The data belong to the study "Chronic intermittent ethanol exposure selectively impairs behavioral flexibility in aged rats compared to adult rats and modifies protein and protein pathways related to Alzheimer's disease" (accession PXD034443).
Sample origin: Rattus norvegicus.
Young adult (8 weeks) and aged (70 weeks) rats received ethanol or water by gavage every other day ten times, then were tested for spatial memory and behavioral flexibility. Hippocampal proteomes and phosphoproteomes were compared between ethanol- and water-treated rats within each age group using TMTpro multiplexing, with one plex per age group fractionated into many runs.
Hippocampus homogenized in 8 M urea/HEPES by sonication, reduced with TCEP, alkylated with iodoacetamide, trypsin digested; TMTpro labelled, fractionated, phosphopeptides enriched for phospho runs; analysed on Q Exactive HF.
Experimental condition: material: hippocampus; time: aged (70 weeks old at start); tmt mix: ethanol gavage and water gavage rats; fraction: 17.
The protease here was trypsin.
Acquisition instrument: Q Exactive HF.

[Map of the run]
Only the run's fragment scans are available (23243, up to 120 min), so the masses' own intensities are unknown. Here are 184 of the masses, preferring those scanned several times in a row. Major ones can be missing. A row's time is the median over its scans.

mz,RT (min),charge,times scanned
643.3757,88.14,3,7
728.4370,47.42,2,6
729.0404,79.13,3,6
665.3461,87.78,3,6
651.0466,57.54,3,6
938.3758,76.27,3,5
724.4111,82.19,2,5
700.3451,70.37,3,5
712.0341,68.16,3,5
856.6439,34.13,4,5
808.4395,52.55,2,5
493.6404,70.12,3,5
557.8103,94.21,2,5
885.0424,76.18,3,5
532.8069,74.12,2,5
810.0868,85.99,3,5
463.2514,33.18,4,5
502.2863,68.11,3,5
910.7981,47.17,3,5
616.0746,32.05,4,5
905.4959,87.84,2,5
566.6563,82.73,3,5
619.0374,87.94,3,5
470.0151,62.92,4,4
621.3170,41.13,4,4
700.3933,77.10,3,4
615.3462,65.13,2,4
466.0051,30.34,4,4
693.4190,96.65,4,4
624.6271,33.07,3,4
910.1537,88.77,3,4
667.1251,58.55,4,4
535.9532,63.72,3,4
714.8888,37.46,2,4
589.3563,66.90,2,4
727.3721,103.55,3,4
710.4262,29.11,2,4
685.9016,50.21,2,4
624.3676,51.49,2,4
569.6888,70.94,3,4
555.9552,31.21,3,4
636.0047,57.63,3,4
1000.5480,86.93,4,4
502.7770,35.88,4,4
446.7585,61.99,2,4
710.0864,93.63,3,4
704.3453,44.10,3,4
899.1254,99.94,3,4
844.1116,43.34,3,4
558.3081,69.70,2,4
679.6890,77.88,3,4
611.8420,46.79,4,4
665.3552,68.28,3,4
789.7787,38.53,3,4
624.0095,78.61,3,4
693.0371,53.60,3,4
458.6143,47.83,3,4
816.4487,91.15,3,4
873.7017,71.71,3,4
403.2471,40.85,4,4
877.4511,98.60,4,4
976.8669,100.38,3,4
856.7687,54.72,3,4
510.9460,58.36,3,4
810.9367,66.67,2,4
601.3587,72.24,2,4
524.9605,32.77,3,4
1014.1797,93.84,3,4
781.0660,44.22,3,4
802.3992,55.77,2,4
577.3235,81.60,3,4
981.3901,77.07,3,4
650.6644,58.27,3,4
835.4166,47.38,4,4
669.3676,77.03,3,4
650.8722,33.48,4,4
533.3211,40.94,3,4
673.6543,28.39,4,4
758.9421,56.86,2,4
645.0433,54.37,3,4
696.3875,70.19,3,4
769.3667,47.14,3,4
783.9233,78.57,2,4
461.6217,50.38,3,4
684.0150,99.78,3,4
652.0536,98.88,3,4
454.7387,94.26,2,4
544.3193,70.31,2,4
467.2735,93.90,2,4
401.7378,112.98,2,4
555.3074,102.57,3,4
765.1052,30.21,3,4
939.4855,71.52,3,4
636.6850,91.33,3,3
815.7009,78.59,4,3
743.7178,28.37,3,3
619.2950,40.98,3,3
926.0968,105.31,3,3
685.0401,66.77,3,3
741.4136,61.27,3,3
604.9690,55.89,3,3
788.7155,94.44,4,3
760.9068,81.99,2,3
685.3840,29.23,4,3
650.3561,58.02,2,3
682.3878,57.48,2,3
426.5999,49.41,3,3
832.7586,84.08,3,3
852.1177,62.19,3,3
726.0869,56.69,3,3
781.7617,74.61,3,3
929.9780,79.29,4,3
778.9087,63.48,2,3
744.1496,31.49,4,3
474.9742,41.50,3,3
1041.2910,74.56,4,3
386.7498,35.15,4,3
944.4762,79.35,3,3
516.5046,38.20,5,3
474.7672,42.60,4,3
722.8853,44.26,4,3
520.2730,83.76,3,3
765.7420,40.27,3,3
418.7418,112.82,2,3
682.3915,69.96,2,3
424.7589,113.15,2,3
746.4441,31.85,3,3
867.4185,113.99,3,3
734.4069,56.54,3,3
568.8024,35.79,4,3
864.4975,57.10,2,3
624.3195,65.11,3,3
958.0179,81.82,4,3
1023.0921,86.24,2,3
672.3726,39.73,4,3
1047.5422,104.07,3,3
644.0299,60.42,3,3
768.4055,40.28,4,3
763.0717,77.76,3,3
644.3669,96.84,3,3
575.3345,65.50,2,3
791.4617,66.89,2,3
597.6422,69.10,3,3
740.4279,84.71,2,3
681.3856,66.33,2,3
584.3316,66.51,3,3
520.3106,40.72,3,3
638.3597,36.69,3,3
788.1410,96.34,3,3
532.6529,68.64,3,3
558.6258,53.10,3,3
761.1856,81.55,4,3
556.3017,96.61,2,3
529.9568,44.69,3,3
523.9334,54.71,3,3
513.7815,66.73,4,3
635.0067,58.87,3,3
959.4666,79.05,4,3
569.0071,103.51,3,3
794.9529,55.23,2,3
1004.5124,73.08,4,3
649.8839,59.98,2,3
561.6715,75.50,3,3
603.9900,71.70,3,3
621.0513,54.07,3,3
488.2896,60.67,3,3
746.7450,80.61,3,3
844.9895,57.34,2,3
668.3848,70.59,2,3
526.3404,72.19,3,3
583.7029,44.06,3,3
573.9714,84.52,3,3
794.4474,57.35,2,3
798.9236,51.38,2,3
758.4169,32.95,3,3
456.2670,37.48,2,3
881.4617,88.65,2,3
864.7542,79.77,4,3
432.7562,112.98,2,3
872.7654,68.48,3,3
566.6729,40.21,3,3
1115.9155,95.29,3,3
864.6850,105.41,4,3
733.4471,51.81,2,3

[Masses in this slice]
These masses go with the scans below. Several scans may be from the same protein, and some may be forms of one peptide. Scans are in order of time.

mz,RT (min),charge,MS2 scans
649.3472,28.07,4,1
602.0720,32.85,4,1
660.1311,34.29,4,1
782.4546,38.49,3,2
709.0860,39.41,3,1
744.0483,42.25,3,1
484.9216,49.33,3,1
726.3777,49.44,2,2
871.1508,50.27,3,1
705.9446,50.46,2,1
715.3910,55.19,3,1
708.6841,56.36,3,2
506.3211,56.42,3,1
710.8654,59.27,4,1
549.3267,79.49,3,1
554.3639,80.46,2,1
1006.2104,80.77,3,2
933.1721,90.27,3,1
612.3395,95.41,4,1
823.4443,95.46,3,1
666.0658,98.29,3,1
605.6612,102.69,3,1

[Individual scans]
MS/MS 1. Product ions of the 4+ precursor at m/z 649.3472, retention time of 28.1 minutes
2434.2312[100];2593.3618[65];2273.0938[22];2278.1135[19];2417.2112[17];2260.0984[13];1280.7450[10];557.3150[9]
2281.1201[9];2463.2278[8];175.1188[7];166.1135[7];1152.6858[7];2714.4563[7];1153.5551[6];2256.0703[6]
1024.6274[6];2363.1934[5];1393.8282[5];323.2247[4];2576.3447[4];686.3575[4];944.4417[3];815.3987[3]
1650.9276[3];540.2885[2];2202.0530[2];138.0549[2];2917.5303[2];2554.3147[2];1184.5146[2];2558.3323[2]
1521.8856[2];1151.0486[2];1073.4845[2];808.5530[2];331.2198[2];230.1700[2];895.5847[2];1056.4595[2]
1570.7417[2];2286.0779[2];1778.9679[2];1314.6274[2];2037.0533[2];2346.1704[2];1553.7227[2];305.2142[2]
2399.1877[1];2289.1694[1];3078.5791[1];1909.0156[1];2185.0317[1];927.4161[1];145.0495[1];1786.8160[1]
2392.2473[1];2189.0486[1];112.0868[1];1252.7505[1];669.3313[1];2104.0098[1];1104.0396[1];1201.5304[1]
Labelled peaks: y1 (175.1188) | y2 (331.2198) | y2^2 (166.1135) | y4 (557.3150) | y5 (686.3575) | y6 (815.3987) | y7 (944.4417) | y8 (1073.4845) | y10 (1314.6274) | y12 (1570.7417) | y14 (1786.8160) | b2 (808.5530) | b3 (895.5847) | b4 (1024.6274) | b5 (1152.6858) | b6 (1280.7450) | b7 (1393.8282) | b8 (1521.8856) | b9 (1650.9276) | b11 (1909.0156) | y4-17 (540.2885) | y5-17 (669.3313) | y7-17 (927.4161) | y8-17 (1056.4595) | y9-17 (1184.5146) | y12-17 (1553.7227) | a6 (1252.7505) | imm R-17 (112.0868) | whole tag (305.2142)
First choice: (+304.21)-AK(+304.21)SEQQLQEEEEPERR (near certain, 99%)
Protein: RalA-binding protein 1 (Ralbp1, Q62796)

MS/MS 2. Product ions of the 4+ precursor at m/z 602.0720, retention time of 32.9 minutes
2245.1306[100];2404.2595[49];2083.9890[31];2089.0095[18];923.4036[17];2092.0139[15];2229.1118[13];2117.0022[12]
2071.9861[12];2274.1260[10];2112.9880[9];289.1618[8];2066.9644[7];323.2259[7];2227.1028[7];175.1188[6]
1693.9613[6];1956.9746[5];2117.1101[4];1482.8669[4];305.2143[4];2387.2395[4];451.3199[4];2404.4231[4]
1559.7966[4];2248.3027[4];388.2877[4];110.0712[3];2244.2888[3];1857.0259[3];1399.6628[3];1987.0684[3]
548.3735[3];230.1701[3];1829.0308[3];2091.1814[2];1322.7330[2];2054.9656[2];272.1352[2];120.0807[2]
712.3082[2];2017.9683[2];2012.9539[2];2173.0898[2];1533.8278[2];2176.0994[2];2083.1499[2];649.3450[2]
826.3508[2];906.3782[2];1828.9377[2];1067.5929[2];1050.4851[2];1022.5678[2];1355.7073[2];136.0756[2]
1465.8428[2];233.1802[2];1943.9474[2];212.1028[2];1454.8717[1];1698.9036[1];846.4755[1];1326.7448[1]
Labelled peaks: y1 (175.1188) | y2 (289.1618) | y5 (712.3082) | y6 (826.3508) | y7 (923.4036) | y8 (1355.7073) | y10 (1559.7966) | b4 (846.4755) | b7 (1482.8669) | b9 (1693.9613) | b10 (1857.0259) | b12 (2117.1101) | y2-17 (272.1352) | y7-17 (906.3782) | b7-17 (1465.8428) | a7 (1454.8717) | a10 (1829.0308) | imm F (120.0807) | imm Y (136.0756) | whole tag (305.2143)
First choice: (+304.21)-RQQEGFK(+304.21)PNYMENR (near certain, 99%)
Protein: Paraspeckle component 1 (Pspc1, Q4KLH4)

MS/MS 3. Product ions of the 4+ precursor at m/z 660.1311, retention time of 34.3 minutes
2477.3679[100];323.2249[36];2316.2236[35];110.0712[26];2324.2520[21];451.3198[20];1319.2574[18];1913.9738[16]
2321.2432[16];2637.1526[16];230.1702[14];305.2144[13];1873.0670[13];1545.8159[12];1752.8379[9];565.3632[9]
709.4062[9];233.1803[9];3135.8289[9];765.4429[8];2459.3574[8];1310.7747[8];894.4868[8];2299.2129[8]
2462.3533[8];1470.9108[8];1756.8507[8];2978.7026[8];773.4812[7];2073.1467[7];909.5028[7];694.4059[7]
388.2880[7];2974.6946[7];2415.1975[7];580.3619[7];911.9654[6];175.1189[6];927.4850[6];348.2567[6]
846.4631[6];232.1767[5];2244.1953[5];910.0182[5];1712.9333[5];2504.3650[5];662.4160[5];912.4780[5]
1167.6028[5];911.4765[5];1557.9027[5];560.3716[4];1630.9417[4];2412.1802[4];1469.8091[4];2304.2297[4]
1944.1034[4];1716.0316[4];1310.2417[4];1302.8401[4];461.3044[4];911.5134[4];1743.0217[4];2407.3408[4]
Labelled peaks: y1 (451.3198) | y2 (565.3632) | y3 (694.4059) | y4 (765.4429) | y5 (894.4868) | y7 (1167.6028) | b5 (1470.9108) | b6 (1630.9417) | b8 (1873.0670) | b9 (1944.1034) | b10 (2073.1467) | precursor^2 (1319.2574) | whole tag (305.2144)
First choice: (+304.21)-GK(+304.21)K(+304.21)EDC(+57.02)IEAENK(+304.21) (very likely, 90%)
Protein: RING-type E3 ubiquitin transferase (Dzip3, D4A1V8)

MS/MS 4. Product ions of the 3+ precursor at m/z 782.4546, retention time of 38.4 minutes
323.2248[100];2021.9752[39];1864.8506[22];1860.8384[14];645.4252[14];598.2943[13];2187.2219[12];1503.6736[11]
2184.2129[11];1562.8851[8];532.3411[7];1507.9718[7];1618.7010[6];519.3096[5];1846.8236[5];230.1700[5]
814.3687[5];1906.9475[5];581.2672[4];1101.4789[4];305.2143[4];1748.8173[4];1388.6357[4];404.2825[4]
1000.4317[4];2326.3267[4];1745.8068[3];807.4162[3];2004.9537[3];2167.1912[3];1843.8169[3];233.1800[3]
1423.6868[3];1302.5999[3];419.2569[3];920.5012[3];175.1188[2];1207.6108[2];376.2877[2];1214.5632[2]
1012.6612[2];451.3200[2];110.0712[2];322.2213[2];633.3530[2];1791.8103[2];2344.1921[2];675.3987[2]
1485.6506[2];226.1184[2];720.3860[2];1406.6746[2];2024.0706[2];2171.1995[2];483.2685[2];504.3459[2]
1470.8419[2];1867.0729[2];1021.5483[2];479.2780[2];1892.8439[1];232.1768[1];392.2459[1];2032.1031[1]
Labelled peaks: y1 (451.3200) | y3 (1012.6612) | y7 (1470.8419) | y11 (1867.0729) | b1 (392.2459) | b2 (479.2780) | b4 (675.3987) | whole tag (305.2143)
First choice: (+304.21)-SSPVTVNQTDK(+304.21)EK(+304.21) (very likely, 90%)
Protein: Neuron navigator 3 (Nav3, A0A8I6ANV3)

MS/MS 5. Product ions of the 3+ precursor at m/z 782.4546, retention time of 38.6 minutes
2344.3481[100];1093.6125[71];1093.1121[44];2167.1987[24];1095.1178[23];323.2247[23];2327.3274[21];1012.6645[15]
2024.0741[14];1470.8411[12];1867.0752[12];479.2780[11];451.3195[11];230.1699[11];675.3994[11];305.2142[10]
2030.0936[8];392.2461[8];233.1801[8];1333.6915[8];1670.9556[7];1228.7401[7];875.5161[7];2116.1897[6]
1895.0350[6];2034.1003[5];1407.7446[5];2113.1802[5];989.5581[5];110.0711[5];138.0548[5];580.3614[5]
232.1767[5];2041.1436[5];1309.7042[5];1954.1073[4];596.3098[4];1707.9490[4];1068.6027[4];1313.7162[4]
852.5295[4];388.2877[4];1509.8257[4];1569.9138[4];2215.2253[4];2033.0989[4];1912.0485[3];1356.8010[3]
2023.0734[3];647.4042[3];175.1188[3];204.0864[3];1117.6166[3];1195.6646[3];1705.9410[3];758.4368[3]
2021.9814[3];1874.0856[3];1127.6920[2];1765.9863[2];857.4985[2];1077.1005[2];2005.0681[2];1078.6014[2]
Same precursor as scan 4 and at about the same time. The peaks in common include that scan's b1, b2, b4, y1, y3, y7 and y11.
Labelled peaks: y1 (451.3195) | y2 (580.3614) | y3 (1012.6645) | y4 (1127.6920) | y5 (1228.7401) | y6 (1356.8010) | y7 (1470.8411) | y8 (1569.9138) | y9 (1670.9556) | y11 (1867.0752) | y12 (1954.1073) | b1 (392.2461) | b2 (479.2780) | b4 (675.3994) | b6 (875.5161) | b7 (989.5581) | b8 (1117.6166) | b10 (1333.6915) | b11 (1765.9863) | b12 (1895.0350) | b5-18 (758.4368) | b6-18 (857.4985) | a4 (647.4042) | whole tag (305.2142)
First choice: (+304.21)-SSPVTVNQTDK(+304.21)EK(+304.21) (near certain, 99%)
Protein: Neuron navigator 3 (Nav3, A0A8I6ANV3)

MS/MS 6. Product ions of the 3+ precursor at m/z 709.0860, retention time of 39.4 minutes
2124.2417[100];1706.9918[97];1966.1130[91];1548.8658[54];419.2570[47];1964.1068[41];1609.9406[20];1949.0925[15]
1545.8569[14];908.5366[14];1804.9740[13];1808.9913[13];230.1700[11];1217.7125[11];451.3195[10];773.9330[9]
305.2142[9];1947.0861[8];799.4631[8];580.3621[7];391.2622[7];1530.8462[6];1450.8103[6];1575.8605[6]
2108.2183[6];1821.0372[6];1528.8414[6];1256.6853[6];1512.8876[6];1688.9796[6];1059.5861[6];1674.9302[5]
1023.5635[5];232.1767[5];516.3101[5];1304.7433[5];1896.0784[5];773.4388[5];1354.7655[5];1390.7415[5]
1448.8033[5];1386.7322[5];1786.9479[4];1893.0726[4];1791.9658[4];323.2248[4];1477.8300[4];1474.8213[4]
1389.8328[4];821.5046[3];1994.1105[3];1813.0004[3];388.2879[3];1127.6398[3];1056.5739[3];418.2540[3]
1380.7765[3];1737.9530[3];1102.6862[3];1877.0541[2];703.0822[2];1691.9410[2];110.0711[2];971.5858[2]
Labelled peaks: y1 (451.3195) | y2 (580.3621) | y4 (821.5046) | y5 (908.5366) | y6 (1023.5635) | y8 (1512.8876) | y9 (1609.9406) | y10 (1706.9918) | b1 (419.2570) | b2 (516.3101) | b5 (1102.6862) | b6 (1217.7125) | b7 (1304.7433) | b10 (1674.9302) | y10-18 (1688.9796) | a1 (391.2622) | precursor-18^3 (703.0822) | internal-PPGK(+304.21)D (799.4631) | whole tag (305.2142)
First choice: (+304.21)-NPPGK(+304.21)DSLQEK(+304.21) (near certain, 99%)
Protein: Cell cycle control protein 50A (Tmem30a, Q6AY41)

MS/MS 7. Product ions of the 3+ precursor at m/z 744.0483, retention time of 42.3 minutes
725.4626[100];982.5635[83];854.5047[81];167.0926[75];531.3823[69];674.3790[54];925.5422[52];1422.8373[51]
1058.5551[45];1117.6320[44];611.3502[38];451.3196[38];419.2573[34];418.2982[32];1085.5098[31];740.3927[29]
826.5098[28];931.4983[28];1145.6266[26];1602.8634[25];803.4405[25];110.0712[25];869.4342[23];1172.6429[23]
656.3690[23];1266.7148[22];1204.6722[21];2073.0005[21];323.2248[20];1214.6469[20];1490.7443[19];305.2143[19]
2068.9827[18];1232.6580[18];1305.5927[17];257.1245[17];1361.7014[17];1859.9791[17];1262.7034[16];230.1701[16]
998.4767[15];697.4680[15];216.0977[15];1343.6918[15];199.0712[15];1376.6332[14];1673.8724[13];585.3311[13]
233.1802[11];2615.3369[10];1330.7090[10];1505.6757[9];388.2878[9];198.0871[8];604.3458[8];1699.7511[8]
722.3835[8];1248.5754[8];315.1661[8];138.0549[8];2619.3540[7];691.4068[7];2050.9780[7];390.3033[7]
Labelled peaks: y1 (451.3196) | y2 (611.3502) | y3 (740.3927) | y4 (869.4342) | y5 (998.4767) | y6 (1085.5098) | y7 (1248.5754) | y8 (1305.5927) | y9 (1376.6332) | y10 (1505.6757) | y11 (1699.7511) | b1 (418.2982) | b2 (531.3823) | b3 (725.4626) | b4 (854.5047) | b5 (925.5422) | b6 (982.5635) | b7 (1145.6266) | b8 (1232.6580) | b9 (1361.7014) | b10 (1490.7443) | y3-18 (722.3835) | b8-18 (1214.6469) | b9-18 (1343.6918) | a1 (390.3033) | a3 (697.4680) | a4 (826.5098) | a7 (1117.6320) | imm H (110.0712) | whole tag (305.2143)
First choice: (+304.21)-IIH(+57.02)EAGYSEEEC(+57.02)K(+304.21) (very likely, 90%)
Protein: Guanine nucleotide-binding protein G(i) subunit alpha-1 (Gnai1, P10824)

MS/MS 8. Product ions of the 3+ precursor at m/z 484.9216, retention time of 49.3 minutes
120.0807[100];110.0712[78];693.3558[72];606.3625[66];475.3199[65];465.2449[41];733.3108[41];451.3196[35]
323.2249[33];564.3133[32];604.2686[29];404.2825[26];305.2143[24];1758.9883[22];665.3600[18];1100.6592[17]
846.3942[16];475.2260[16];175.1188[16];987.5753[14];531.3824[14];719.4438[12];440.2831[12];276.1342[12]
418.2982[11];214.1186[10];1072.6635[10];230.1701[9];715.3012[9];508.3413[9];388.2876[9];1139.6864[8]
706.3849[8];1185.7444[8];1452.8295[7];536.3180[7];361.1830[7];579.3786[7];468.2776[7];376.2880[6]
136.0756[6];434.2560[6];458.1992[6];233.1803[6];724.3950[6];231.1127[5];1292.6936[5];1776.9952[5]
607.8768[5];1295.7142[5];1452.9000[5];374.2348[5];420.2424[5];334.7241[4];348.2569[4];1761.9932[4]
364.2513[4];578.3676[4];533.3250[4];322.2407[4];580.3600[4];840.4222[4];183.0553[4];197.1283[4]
Labelled peaks: y1 (175.1188) | y3 (361.1830) | y4 (475.2260) | y5 (604.2686) | y6 (733.3108) | y7 (846.3942) | b1 (404.2825) | b2 (475.3199) | b3 (606.3625) | b4 (719.4438) | y4-17 (458.1992) | y6-18 (715.3012) | a1 (376.2880) | a3 (578.3676) | whole tag (305.2143)
First choice: (+304.21)-VAMLEENGER with an M+1 precursor (near certain, 99%)
Protein: NudC domain containing 3 (Nudcd3, A0A8I6A4I4)

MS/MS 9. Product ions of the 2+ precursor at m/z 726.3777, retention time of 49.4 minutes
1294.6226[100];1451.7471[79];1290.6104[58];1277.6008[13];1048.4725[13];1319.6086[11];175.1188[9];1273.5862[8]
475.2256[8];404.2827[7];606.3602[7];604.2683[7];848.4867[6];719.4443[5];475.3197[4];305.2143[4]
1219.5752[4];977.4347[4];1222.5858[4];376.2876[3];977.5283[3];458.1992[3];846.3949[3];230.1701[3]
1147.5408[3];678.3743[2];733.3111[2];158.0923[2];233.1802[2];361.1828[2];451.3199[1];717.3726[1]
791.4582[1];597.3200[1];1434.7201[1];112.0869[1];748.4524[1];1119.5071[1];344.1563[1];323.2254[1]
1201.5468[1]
Labelled peaks: y1 (175.1188) | y3 (361.1828) | y4 (475.2256) | y5 (604.2683) | y6 (733.3111) | y7 (846.3949) | y8 (977.4347) | y9 (1048.4725) | b1 (404.2827) | b2 (475.3197) | b3 (606.3602) | b4 (719.4443) | b5 (848.4867) | b6 (977.5283) | y1-17 (158.0923) | y3-17 (344.1563) | y4-17 (458.1992) | a1 (376.2876) | precursor-18^2 (717.3726) | precursor (1451.7471) | imm R-17 (112.0869) | whole tag (305.2143)
First choice: (+304.21)-VAMLEENGER (near certain, 99%)
Protein: NudC domain containing 3 (Nudcd3, A0A8I6A4I4)

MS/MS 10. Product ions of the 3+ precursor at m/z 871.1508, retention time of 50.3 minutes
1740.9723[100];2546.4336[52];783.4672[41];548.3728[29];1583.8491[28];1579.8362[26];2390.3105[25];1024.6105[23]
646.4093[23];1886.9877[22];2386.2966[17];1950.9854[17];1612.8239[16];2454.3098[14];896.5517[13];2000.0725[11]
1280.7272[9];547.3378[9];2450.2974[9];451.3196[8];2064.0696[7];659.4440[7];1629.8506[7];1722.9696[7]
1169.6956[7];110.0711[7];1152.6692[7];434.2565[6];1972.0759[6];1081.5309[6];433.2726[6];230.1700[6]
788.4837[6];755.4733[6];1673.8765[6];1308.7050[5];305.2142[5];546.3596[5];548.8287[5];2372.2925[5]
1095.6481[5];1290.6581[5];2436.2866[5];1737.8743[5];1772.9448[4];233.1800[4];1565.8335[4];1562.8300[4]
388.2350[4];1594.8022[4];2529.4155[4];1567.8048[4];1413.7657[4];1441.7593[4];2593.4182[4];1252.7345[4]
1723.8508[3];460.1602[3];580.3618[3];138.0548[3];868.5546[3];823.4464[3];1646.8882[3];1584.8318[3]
Labelled peaks: y1 (451.3196) | y2 (548.3728) | b14 (1737.8743) | b16 (1950.9854) | b17 (2064.0696) | b14-64 (1673.8765) | b15-64 (1772.9448) | b16-64 (1886.9877) | b17-64 (2000.0725) | whole tag (305.2142)
First choice: (+304.21)-SSVGINRPTM(+15.99)SASEVNIPK(+304.21) (toss-up, 60%); (+304.21)-QLEEERQEARGLEISSK(+304.21) with an M+1 precursor (long shot, 15%)
Another sequence also explains some of the peaks.
Protein: DDHD domain containing 2 (Ddhd2, D3ZJ91), if the peptide is right
Probable co-eluting peptide: (+304.21)-QLLEENEEK(+304.21) (2+), giving b2 (546.3596) | y2 (580.3618) | b3 (659.4440) | b4 (788.4837) | y4 (823.4464) | y6 (1081.5309)

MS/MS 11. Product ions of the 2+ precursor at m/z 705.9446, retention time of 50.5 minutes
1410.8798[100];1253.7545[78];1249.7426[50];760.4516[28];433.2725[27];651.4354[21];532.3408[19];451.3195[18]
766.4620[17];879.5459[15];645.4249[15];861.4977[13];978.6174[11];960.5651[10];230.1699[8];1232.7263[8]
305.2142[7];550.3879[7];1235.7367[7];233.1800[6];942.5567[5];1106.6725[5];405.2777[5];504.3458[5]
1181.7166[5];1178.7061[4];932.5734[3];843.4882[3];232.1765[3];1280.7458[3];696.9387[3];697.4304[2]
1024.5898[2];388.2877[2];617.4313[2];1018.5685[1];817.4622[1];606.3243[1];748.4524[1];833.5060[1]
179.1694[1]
Labelled peaks: y1 (451.3195) | y2 (550.3879) | y3 (651.4354) | y4 (766.4620) | y5 (879.5459) | y6 (978.6174) | b1 (433.2725) | b2 (532.3408) | b3 (645.4249) | b4 (760.4516) | b5 (861.4977) | b6 (960.5651) | y4-18 (748.4524) | b5-18 (843.4882) | b6-18 (942.5567) | a1 (405.2777) | a2 (504.3458) | a3 (617.4313) | a5 (833.5060) | a6 (932.5734) | precursor-18^2 (696.9387) | precursor-17^2 (697.4304) | precursor (1410.8798) | whole tag (305.2142)
First choice: (+304.21)-QVIDTVK(+304.21) (near certain, 99%)
Protein: Syntaphilin (Snph, B5DF41)

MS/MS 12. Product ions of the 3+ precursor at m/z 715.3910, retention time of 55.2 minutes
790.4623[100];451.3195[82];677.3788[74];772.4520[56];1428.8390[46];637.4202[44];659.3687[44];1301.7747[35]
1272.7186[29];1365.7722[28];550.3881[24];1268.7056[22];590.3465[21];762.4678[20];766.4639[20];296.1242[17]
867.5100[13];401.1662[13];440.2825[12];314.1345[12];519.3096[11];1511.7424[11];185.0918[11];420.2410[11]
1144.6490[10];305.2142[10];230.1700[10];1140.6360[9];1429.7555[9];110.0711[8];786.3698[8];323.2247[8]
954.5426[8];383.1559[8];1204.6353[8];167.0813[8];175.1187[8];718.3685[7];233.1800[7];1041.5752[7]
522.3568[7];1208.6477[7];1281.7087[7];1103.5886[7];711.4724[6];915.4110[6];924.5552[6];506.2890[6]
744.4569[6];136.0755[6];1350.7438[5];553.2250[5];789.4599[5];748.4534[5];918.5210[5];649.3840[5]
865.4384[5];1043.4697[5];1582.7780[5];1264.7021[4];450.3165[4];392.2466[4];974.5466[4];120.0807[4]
Labelled peaks: y1 (451.3195) | y2 (550.3881) | y3 (637.4202) | y4 (766.4639) | y5 (867.5100) | y6 (954.5426) | y7 (1041.5752) | b1 (420.2410) | b2 (519.3096) | b3 (590.3465) | b4 (677.3788) | b5 (790.4623) | b7 (974.5466) | b8 (1103.5886) | y4-18 (748.4534) | b4-18 (659.3687) | b5-18 (772.4520) | a1 (392.2466) | a4 (649.3840) | a5 (762.4678) | internal-PS-18 (167.0813) | internal-PS (185.0918) | internal-PSE-18 (296.1242) | internal-PSE (314.1345) | internal-PSES (401.1662) | whole tag (305.2142)
First choice: (+304.21)-DVASIPSESSTESVK(+304.21) (near certain, 99%)
Protein: RING-type E3 ubiquitin transferase (Dzip3, D4A1V8)

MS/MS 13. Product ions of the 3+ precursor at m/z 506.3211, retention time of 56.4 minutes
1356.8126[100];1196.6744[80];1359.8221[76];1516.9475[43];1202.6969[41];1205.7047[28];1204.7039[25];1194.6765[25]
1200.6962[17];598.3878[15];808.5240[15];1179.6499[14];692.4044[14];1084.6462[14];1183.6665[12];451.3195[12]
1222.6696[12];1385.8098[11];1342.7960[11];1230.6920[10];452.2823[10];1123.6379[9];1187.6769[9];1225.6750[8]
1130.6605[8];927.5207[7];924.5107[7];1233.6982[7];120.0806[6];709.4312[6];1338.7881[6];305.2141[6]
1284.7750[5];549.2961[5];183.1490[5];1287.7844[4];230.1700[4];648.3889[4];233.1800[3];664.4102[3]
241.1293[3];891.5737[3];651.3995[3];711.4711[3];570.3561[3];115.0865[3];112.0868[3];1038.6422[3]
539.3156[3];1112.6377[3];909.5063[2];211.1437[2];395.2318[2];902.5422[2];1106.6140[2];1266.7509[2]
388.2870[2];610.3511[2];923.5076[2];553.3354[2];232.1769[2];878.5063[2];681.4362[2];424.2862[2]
Labelled peaks: y1 (451.3195) | y2 (598.3878) | y3 (711.4711) | y4 (808.5240) | b1 (452.2823) | b2 (553.3354) | b3 (709.4312) | b3-17 (692.4044) | b4-17^2 (395.2318) | b5-17 (902.5422) | a1 (424.2862) | a3 (681.4362) | precursor (1516.9475) | imm R-17 (112.0868) | imm F (120.0806) | whole tag (305.2141)
First choice: (+304.21)-FTRPLFK(+304.21) (very likely, 90%)
Protein: Leukotriene A-4 hydrolase (Lta4h, P30349)

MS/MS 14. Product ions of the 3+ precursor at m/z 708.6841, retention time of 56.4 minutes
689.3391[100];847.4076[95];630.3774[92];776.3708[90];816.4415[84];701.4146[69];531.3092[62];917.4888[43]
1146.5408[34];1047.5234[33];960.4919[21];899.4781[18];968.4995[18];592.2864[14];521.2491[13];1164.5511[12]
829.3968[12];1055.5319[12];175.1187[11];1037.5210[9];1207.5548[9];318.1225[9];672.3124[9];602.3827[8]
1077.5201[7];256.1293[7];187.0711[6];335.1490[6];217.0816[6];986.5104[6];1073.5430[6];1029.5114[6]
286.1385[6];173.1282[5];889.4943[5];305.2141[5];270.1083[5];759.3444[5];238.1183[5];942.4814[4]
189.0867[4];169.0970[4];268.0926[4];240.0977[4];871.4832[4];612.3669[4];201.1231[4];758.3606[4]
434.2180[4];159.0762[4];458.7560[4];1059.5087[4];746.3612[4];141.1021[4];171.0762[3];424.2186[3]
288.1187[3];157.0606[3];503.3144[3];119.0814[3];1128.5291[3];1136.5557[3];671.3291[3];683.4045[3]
Labelled peaks: y1 (175.1187) | y2 (335.1490) | y3 (434.2180) | y4 (521.2491) | y5 (592.2864) | y6 (689.3391) | y7 (776.3708) | y8 (847.4076) | y9 (960.4919) | y10 (1047.5234) | y11 (1207.5548) | b2 (531.3092) | b3 (630.3774) | b4 (701.4146) | b5 (816.4415) | b6 (917.4888) | b7 (1077.5201) | b8 (1164.5511) | y2-17 (318.1225) | y6-18 (671.3291) | y6-17 (672.3124) | y7-18 (758.3606) | y7-17 (759.3444) | y8-18 (829.3968) | y9-18 (942.4814) | y10-18 (1029.5114) | b3-18 (612.3669) | b4-18 (683.4045) | b6-18 (899.4781) | b7-18 (1059.5087) | b8-18 (1146.5408) | a2 (503.3144) | a3 (602.3827) | a6 (889.4943) | a8 (1136.5557) | internal-PA-28 (141.1021) | internal-AS (159.0762) | internal-PA (169.0970) | internal-SL-28 (173.1282) | internal-AD (187.0711) | internal-DT-28 (189.0867) | internal-SL (201.1231) | internal-DT (217.0816) | internal-ASP-18 (238.1183) | internal-ASP (256.1293) | internal-ADT-18 (270.1083) | internal-VAD (286.1385) | internal-ADT (288.1187) | whole tag (305.2141)
First choice: (+304.21)-PEVADTC(+57.02)SLASPASVC(+57.02)R (near certain, 99%)
Protein: Leukotriene A-4 hydrolase (Lta4h, P30349)

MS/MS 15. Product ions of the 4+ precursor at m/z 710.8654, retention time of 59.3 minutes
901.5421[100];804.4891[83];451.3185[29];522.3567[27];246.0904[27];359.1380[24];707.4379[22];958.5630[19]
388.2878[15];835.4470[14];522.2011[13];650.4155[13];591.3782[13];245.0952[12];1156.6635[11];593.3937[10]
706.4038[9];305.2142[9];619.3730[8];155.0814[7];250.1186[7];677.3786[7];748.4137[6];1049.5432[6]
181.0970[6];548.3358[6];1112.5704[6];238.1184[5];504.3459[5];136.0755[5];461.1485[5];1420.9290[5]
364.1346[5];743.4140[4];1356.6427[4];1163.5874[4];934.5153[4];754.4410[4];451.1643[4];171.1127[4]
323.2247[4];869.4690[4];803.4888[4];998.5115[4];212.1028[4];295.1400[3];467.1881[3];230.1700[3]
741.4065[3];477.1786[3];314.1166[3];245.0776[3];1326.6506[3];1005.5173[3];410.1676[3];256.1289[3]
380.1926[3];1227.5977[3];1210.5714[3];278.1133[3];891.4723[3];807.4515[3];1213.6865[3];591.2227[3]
Labelled peaks: y1 (451.3185) | y2 (522.3567) | y3 (593.3937) | y4 (650.4155) | y5 (707.4379) | y6 (804.4891) | y7 (901.5421) | y8 (958.5630) | y10 (1156.6635) | y11 (1213.6865) | b2 (245.0952) | b3 (359.1380) | b4 (522.2011) | b7 (1112.5704) | b8 (1227.5977) | b9 (1356.6427) | y2-18 (504.3459) | b5-18 (591.2227) | b8-17 (1210.5714) | internal-GP (155.0814) | internal-GGP (212.1028) | internal-GPT-18 (238.1184) | internal-DE (245.0776) | internal-MN (246.0904) | internal-NY-28 (250.1186) | internal-GPT (256.1289) | internal-NY (278.1133) | internal-PPGGA (380.1926) | internal-K(+304.21)D (548.3358) | internal-SAK(+304.21) (591.3782) | internal-AK(+304.21)D (619.3730) | internal-K(+304.21)DE (677.3786) | internal-SAK(+304.21)D (706.4038) | internal-AK(+304.21)DE (748.4137) | internal-YSAK(+304.21) (754.4410) | imm Y (136.0755) | whole tag (305.2142)
First choice: (+42.01)-AMNYSAK(+304.21)DEVDGGPTGPPGGAAK(+304.21) (near certain, 99%)
Protein: Cell cycle control protein 50A (Tmem30a, Q6AY41)

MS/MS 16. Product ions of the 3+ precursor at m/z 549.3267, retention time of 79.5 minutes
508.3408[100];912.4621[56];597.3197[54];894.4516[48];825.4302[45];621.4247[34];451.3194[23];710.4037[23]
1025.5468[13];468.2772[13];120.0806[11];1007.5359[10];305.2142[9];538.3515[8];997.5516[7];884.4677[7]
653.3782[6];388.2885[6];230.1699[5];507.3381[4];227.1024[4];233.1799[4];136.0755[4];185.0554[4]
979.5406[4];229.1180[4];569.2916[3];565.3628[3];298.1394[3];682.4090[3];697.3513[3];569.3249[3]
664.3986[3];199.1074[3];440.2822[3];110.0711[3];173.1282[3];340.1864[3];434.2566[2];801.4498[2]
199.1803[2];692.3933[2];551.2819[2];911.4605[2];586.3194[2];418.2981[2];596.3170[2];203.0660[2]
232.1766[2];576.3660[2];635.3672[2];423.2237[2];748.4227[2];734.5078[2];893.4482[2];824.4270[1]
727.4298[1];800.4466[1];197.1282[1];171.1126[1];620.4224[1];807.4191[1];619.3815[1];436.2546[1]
Labelled peaks: y1 (451.3194) | y2 (508.3408) | y3 (621.4247) | y4 (734.5078) | b1 (468.2772) | b2 (597.3197) | b3 (710.4037) | b4 (825.4302) | b5 (912.4621) | b6 (1025.5468) | b3-18 (692.3933) | b4-18 (807.4191) | b5-18 (894.4516) | b6-18 (1007.5359) | a1 (440.2822) | a2 (569.3249) | a3 (682.4090) | a5 (884.4677) | a6 (997.5516) | internal-IG (171.1126) | internal-DS-18 (185.0554) | internal-DS (203.0660) | internal-ID (229.1180) | imm Y (136.0755) | whole tag (305.2142)
First choice: (+304.21)-YEIDSLIGK(+304.21) (near certain, 99%)
Protein: Dual specificity tyrosine-phosphorylation-regulated kinase 1A (Dyrk1a, Q63470)

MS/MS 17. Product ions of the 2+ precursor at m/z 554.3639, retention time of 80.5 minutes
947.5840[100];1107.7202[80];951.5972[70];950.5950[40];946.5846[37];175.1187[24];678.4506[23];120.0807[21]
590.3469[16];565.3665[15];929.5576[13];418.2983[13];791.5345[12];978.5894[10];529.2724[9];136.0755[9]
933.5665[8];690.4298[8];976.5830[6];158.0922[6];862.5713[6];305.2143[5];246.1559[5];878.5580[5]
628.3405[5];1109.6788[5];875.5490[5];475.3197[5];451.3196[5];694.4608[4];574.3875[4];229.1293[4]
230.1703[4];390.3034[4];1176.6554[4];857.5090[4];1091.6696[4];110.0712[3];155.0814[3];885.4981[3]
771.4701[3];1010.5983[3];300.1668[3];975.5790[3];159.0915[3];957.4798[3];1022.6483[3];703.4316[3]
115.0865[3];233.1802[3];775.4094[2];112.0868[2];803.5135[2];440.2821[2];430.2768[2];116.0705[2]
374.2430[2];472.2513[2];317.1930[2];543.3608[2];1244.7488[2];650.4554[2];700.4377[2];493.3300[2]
Labelled peaks: y1 (175.1187) | y2 (246.1559) | y3 (317.1930) | y4 (430.2768) | y5 (543.3608) | y6 (690.4298) | b1 (418.2983) | b2 (565.3665) | b3 (678.4506) | b4 (791.5345) | b5 (862.5713) | y1-17 (158.0922) | y2-17 (229.1293) | y3-17 (300.1668) | a1 (390.3034) | a3 (650.4554) | precursor (1107.7202) | internal-FIL (374.2430) | imm R-17 (112.0868) | imm F (120.0807) | whole tag (305.2143)
First choice: (+304.21)-LFILAAR (near certain, 99%)
Protein: Leucine-rich repeat LGI family, member 4 (Lgi4, F7FDT1)

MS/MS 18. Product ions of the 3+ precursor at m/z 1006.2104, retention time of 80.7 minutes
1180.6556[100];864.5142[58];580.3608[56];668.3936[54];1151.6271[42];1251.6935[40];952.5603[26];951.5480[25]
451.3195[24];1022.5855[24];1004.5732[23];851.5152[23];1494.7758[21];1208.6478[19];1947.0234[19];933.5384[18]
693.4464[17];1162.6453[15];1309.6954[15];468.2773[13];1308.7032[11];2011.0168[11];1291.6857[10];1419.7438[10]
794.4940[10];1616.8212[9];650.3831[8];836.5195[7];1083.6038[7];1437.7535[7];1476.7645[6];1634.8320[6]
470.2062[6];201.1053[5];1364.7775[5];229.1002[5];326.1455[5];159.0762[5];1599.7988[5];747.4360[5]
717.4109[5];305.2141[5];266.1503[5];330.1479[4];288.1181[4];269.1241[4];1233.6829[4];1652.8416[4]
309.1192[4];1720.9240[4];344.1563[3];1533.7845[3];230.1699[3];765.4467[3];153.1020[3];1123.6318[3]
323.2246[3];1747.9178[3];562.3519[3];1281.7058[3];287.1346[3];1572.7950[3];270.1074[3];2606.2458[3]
Labelled peaks: y1 (451.3195) | y2 (580.3608) | y3 (693.4464) | y4 (794.4940) | y5 (851.5152) | y6 (952.5603) | y7 (1083.6038) | y8 (1180.6556) | y9 (1251.6935) | y10 (1364.7775) | b1 (468.2773) | b3 (668.3936) | b4 (765.4467) | b5 (864.5142) | b6 (951.5480) | b7 (1022.5855) | b8 (1151.6271) | b9 (1208.6478) | b10 (1309.6954) | b11 (1437.7535) | b12 (1494.7758) | b14 (1652.8416) | y2-18 (562.3519) | y8-18 (1162.6453) | y9-18 (1233.6829) | b3-18 (650.3831) | b4-18 (747.4360) | b6-18 (933.5384) | b7-18 (1004.5732) | b10-18 (1291.6857) | b11-18 (1419.7438) | b12-18 (1476.7645) | b13-18 (1533.7845) | b14-18 (1634.8320) | b15-18 (1747.9178) | a5 (836.5195) | a8 (1123.6318) | a10 (1281.7058) | internal-SA (159.0762) | internal-PM-28 (201.1053) | internal-PM (229.1002) | internal-GTQ-18 (269.1241) | internal-SAE-18 (270.1074) | internal-GTQ (287.1346) | internal-SAE (288.1181) | internal-PMT (330.1479) | internal-GTQG (344.1563) | whole tag (305.2141)
First choice: (+304.21)-YLSPVSAEGTQGGTIAPMTGTIEK(+304.21) (near certain, 99%)
Protein: Methylcrotonoyl-CoA carboxylase subunit alpha, mitochondrial (Mccc1, Q5I0C3)

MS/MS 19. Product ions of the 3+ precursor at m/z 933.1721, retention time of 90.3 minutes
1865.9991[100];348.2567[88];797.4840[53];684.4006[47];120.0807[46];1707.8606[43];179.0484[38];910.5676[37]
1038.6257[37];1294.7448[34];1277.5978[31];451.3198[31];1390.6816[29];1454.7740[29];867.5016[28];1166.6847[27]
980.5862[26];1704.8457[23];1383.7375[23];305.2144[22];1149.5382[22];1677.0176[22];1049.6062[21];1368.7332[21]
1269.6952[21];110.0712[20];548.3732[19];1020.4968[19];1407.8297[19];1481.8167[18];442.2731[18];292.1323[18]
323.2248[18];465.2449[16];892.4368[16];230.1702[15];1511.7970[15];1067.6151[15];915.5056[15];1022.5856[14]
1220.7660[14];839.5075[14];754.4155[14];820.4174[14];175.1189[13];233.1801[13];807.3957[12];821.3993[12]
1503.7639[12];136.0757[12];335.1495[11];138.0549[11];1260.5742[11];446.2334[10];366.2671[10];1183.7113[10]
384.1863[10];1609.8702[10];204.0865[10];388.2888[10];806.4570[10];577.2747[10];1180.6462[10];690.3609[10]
Labelled peaks: y1 (175.1189) | y2 (335.1495) | y4 (577.2747) | y5 (690.3609) | y6 (821.3993) | y7 (892.4368) | y8 (1020.4968) | y9 (1149.5382) | y10 (1277.5978) | y11 (1390.6816) | y12 (1503.7639) | b1 (442.2731) | b3 (684.4006) | b4 (797.4840) | b5 (910.5676) | b6 (1038.6257) | b7 (1166.6847) | b8 (1294.7448) | b9 (1407.8297) | y10-17 (1260.5742) | imm H (110.0712) | whole tag (305.2144)
First choice: (+304.21)-HLEILQQQLLQEQAMLLEC(+57.02)R (near certain, 99%)
Protein: non-specific serine/threonine protein kinase (Map4k4, A0A0G2K7W4)

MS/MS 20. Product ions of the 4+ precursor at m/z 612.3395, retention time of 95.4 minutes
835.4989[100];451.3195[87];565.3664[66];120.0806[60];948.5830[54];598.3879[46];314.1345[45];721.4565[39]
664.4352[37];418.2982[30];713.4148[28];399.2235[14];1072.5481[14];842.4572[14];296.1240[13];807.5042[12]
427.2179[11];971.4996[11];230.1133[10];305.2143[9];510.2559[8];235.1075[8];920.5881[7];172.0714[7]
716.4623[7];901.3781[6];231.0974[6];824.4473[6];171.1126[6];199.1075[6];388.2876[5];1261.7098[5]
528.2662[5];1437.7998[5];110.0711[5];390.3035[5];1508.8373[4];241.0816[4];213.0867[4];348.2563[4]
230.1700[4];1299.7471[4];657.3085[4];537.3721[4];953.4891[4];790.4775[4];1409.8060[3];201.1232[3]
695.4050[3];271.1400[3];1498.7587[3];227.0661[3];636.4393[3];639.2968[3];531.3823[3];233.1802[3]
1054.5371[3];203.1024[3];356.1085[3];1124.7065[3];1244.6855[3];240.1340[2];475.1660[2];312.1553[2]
Labelled peaks: y1 (451.3195) | y2 (598.3879) | y3 (713.4148) | y4 (842.4572) | y5 (971.4996) | y6 (1072.5481) | y10 (1498.7587) | b1 (418.2982) | b2 (565.3664) | b3 (664.4352) | b4 (721.4565) | b5 (835.4989) | b6 (948.5830) | b9 (1261.7098) | y3-18 (695.4050) | y4-18 (824.4473) | y5-18 (953.4891) | y6-18 (1054.5371) | y6-17^2 (528.2662) | b9-17 (1244.6855) | a1 (390.3035) | a2 (537.3721) | a3 (636.4393) | a5 (807.5042) | a6 (920.5881) | internal-PT-28 (171.1126) | internal-GN (172.0714) | internal-PT (199.1075) | internal-TE-28 (203.1024) | internal-TE-18 (213.0867) | internal-TE (231.0974) | internal-VGN (271.1400) | internal-PTD-18 (296.1240) | internal-PTD (314.1345) | internal-LPTD (427.2179) | internal-TEED (475.1660) | internal-PTDITE (657.3085) | imm F (120.0806) | whole tag (305.2143)
First choice: (+304.21)-LFVGNLPTDITEEDFK(+304.21) (near certain, 99%)
Protein: Paraspeckle component 1 (Pspc1, Q4KLH4)

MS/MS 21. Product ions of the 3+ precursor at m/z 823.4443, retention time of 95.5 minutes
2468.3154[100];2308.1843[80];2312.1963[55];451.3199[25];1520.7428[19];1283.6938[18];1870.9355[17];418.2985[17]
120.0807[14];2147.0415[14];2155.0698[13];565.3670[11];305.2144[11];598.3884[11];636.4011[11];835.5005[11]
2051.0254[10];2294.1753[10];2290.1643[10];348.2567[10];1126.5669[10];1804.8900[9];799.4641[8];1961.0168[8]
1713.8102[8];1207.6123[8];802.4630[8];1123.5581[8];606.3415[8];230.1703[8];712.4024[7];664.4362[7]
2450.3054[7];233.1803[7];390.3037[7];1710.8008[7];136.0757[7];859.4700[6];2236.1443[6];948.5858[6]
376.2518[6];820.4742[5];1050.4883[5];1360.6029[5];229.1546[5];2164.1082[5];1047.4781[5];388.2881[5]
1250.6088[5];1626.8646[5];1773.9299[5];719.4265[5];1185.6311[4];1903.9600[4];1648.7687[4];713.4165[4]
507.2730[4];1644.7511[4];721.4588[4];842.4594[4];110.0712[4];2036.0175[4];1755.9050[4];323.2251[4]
Relative to scan 20, the neutral mass is about 21.98 Da heavier. Shared peaks include scan 20's b3, b4, b5, b6, y1, y2, y3 and y4. Shifted by that mass: scan 20's b9 to 1283.6938, y10 to 1520.7428.
Labelled peaks: y1 (451.3199) | y2 (598.3884) | y3 (713.4165) | y4 (842.4594) | y7 (1185.6311) | y10 (1520.7428) | y13 (1804.8900) | y14 (1903.9600) | y15 (2051.0254) | b1 (418.2985) | b2 (565.3670) | b3 (664.4362) | b4 (721.4588) | b5 (835.5005) | b6 (948.5858) | b9 (1283.6938) | b12 (1626.8646) | b13 (1755.9050) | b14 (1870.9355) | a1 (390.3037) | precursor (2468.3154) | imm F (120.0807) | whole tag (305.2144)
First choice: (+304.21)-LFVGNLPTDITEEDFK(+304.21) and a sodium ion in place of a proton (+21.982 Da), position not fixed by the fragments (very likely, 90%)
Protein: Paraspeckle component 1 (Pspc1, Q4KLH4)

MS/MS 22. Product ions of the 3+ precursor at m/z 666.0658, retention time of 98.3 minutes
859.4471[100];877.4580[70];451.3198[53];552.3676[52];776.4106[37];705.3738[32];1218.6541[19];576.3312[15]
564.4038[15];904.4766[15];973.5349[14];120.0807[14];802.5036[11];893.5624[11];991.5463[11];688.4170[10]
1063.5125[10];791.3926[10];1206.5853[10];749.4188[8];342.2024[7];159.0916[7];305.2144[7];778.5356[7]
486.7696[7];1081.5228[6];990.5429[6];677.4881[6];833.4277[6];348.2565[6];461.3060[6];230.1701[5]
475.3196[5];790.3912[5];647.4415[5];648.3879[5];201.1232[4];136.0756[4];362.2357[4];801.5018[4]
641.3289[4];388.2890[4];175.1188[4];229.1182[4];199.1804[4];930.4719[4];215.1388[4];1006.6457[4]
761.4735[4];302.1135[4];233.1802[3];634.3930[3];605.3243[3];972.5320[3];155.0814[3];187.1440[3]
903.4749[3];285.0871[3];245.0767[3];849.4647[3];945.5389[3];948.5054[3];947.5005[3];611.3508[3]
Labelled peaks: y1 (451.3198) | y2 (552.3676) | y4 (778.5356) | y5 (893.5624) | y6 (1006.6457) | b1 (362.2357) | b2 (461.3060) | b3 (576.3312) | b4 (705.3738) | b5 (776.4106) | b6 (877.4580) | b7 (990.5429) | b9 (1218.6541) | y3-18 (647.4415) | b6-18 (859.4471) | b7-18 (972.5320) | a6 (849.4647) | internal-TI-28 (187.1440) | internal-ID-28 (201.1232) | internal-TI (215.1388) | internal-ID (229.1182) | internal-DE (245.0767) | internal-IID (342.2024) | whole tag (305.2144)
First choice: (+304.21)-GVDEATIIDILTK(+304.21) (near certain, 99%)
Protein: Annexin A1 (Anxa1, P07150)

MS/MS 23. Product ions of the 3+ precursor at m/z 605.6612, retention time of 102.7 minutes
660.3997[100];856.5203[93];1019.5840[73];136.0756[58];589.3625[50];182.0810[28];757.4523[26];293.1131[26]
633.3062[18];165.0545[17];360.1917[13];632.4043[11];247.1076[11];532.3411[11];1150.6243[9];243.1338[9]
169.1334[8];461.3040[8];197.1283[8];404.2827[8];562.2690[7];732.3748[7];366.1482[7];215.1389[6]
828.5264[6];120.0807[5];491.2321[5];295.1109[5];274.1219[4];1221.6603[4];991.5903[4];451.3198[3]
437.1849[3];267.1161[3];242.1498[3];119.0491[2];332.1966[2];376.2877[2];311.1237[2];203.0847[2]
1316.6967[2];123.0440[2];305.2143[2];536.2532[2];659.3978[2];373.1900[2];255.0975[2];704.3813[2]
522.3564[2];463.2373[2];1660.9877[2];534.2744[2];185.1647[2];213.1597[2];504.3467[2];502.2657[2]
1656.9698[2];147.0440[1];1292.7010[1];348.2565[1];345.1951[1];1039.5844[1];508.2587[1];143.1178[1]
Labelled peaks: y1 (182.0810) | y2 (311.1237) | b1 (404.2827) | b2 (461.3040) | b3 (532.3411) | b4 (589.3625) | b5 (660.3997) | b6 (757.4523) | b7 (856.5203) | b8 (1019.5840) | b9 (1150.6243) | b10 (1221.6603) | b11 (1292.7010) | y2-18 (293.1131) | a1 (376.2877) | a3 (504.3467) | a5 (632.4043) | a7 (828.5264) | a8 (991.5903) | internal-PV-28 (169.1334) | internal-VL-28 (185.1647) | internal-PV (197.1283) | internal-MA (203.0847) | internal-VL (213.1597) | internal-LE-28 (215.1389) | internal-AAV (242.1498) | internal-LE (243.1338) | internal-YM-28 (267.1161) | internal-MAA (274.1219) | internal-YM (295.1109) | internal-PVY (360.1917) | internal-YMA (366.1482) | internal-MAAV (373.1900) | internal-YMAA (437.1849) | internal-PVYM (491.2321) | internal-PVYMA (562.2690) | internal-PVYMAA (633.3062) | imm Y (136.0756) | whole tag (305.2143)
First choice: (+304.21)-VGAGAPVYMAAVLEY (near certain, 99%)
Protein: Histone H2A type 2-A (H2ac18, P0CC09)

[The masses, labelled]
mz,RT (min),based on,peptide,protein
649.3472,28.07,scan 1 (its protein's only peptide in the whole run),(+304.21)-AK(+304.21)SEQQLQEEEEPERR,Ralbp1 (rests on one peptide)
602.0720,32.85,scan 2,(+304.21)-RQQEGFK(+304.21)PNYMENR,Pspc1
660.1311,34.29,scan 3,(+304.21)-GK(+304.21)K(+304.21)EDC(+57.02)IEAENK(+304.21),Dzip3
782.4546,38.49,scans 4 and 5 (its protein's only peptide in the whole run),(+304.21)-SSPVTVNQTDK(+304.21)EK(+304.21),Nav3 (rests on one peptide)
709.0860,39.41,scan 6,(+304.21)-NPPGK(+304.21)DSLQEK(+304.21),Tmem30a
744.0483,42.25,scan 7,(+304.21)-IIH(+57.02)EAGYSEEEC(+57.02)K(+304.21),Gnai1
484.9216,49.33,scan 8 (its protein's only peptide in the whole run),(+304.21)-VAMLEENGER with an M+1 precursor,Nudcd3 (rests on one peptide)
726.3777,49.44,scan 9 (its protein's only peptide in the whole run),(+304.21)-VAMLEENGER,Nudcd3 (rests on one peptide)
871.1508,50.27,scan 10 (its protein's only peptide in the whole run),(+304.21)-SSVGINRPTM(+15.99)SASEVNIPK(+304.21) (uncertain),"Ddhd2, if the peptide is right (rests on one peptide)"
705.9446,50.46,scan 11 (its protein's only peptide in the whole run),(+304.21)-QVIDTVK(+304.21),Snph (rests on one peptide)
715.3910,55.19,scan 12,(+304.21)-DVASIPSESSTESVK(+304.21),Dzip3
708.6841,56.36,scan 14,(+304.21)-PEVADTC(+57.02)SLASPASVC(+57.02)R,Lta4h
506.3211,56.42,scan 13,(+304.21)-FTRPLFK(+304.21),Lta4h
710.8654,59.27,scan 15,(+42.01)-AMNYSAK(+304.21)DEVDGGPTGPPGGAAK(+304.21),Tmem30a
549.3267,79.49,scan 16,(+304.21)-YEIDSLIGK(+304.21),Dyrk1a
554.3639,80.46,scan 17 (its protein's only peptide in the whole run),(+304.21)-LFILAAR,Lgi4 (rests on one peptide)
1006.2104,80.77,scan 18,(+304.21)-YLSPVSAEGTQGGTIAPMTGTIEK(+304.21),Mccc1
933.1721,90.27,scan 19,(+304.21)-HLEILQQQLLQEQAMLLEC(+57.02)R,Map4k4
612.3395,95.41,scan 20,(+304.21)-LFVGNLPTDITEEDFK(+304.21),Pspc1
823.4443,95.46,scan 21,(+304.21)-LFVGNLPTDITEEDFK(+304.21) with a sodium ion in place of a proton (+21.982 Da) (unlocalised),Pspc1
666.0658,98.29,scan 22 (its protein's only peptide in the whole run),(+304.21)-GVDEATIIDILTK(+304.21),Anxa1 (rests on one peptide)
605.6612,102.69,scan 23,(+304.21)-VGAGAPVYMAAVLEY,H2ac18

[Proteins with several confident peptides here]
- Scans 2, 20 and 21: 2 peptides of Paraspeckle component 1 (Pspc1, Q4KLH4). These scans cover residues 83-98 and 373-386 of its 522 residues.
- Scans 3 and 12: 2 peptides of RING-type E3 ubiquitin transferase (Dzip3, D4A1V8). These scans cover residues 150-161 and 637-651 of its 1204 residues.
- Scans 6 and 15: 2 peptides of Cell cycle control protein 50A (Tmem30a, Q6AY41). These scans cover residues 2-24 and 182-192 of its 328 residues.
- Scans 13 and 14: 2 peptides of Leukotriene A-4 hydrolase (Lta4h, P30349). These scans cover residues 2-18 and 567-573 of its 611 residues.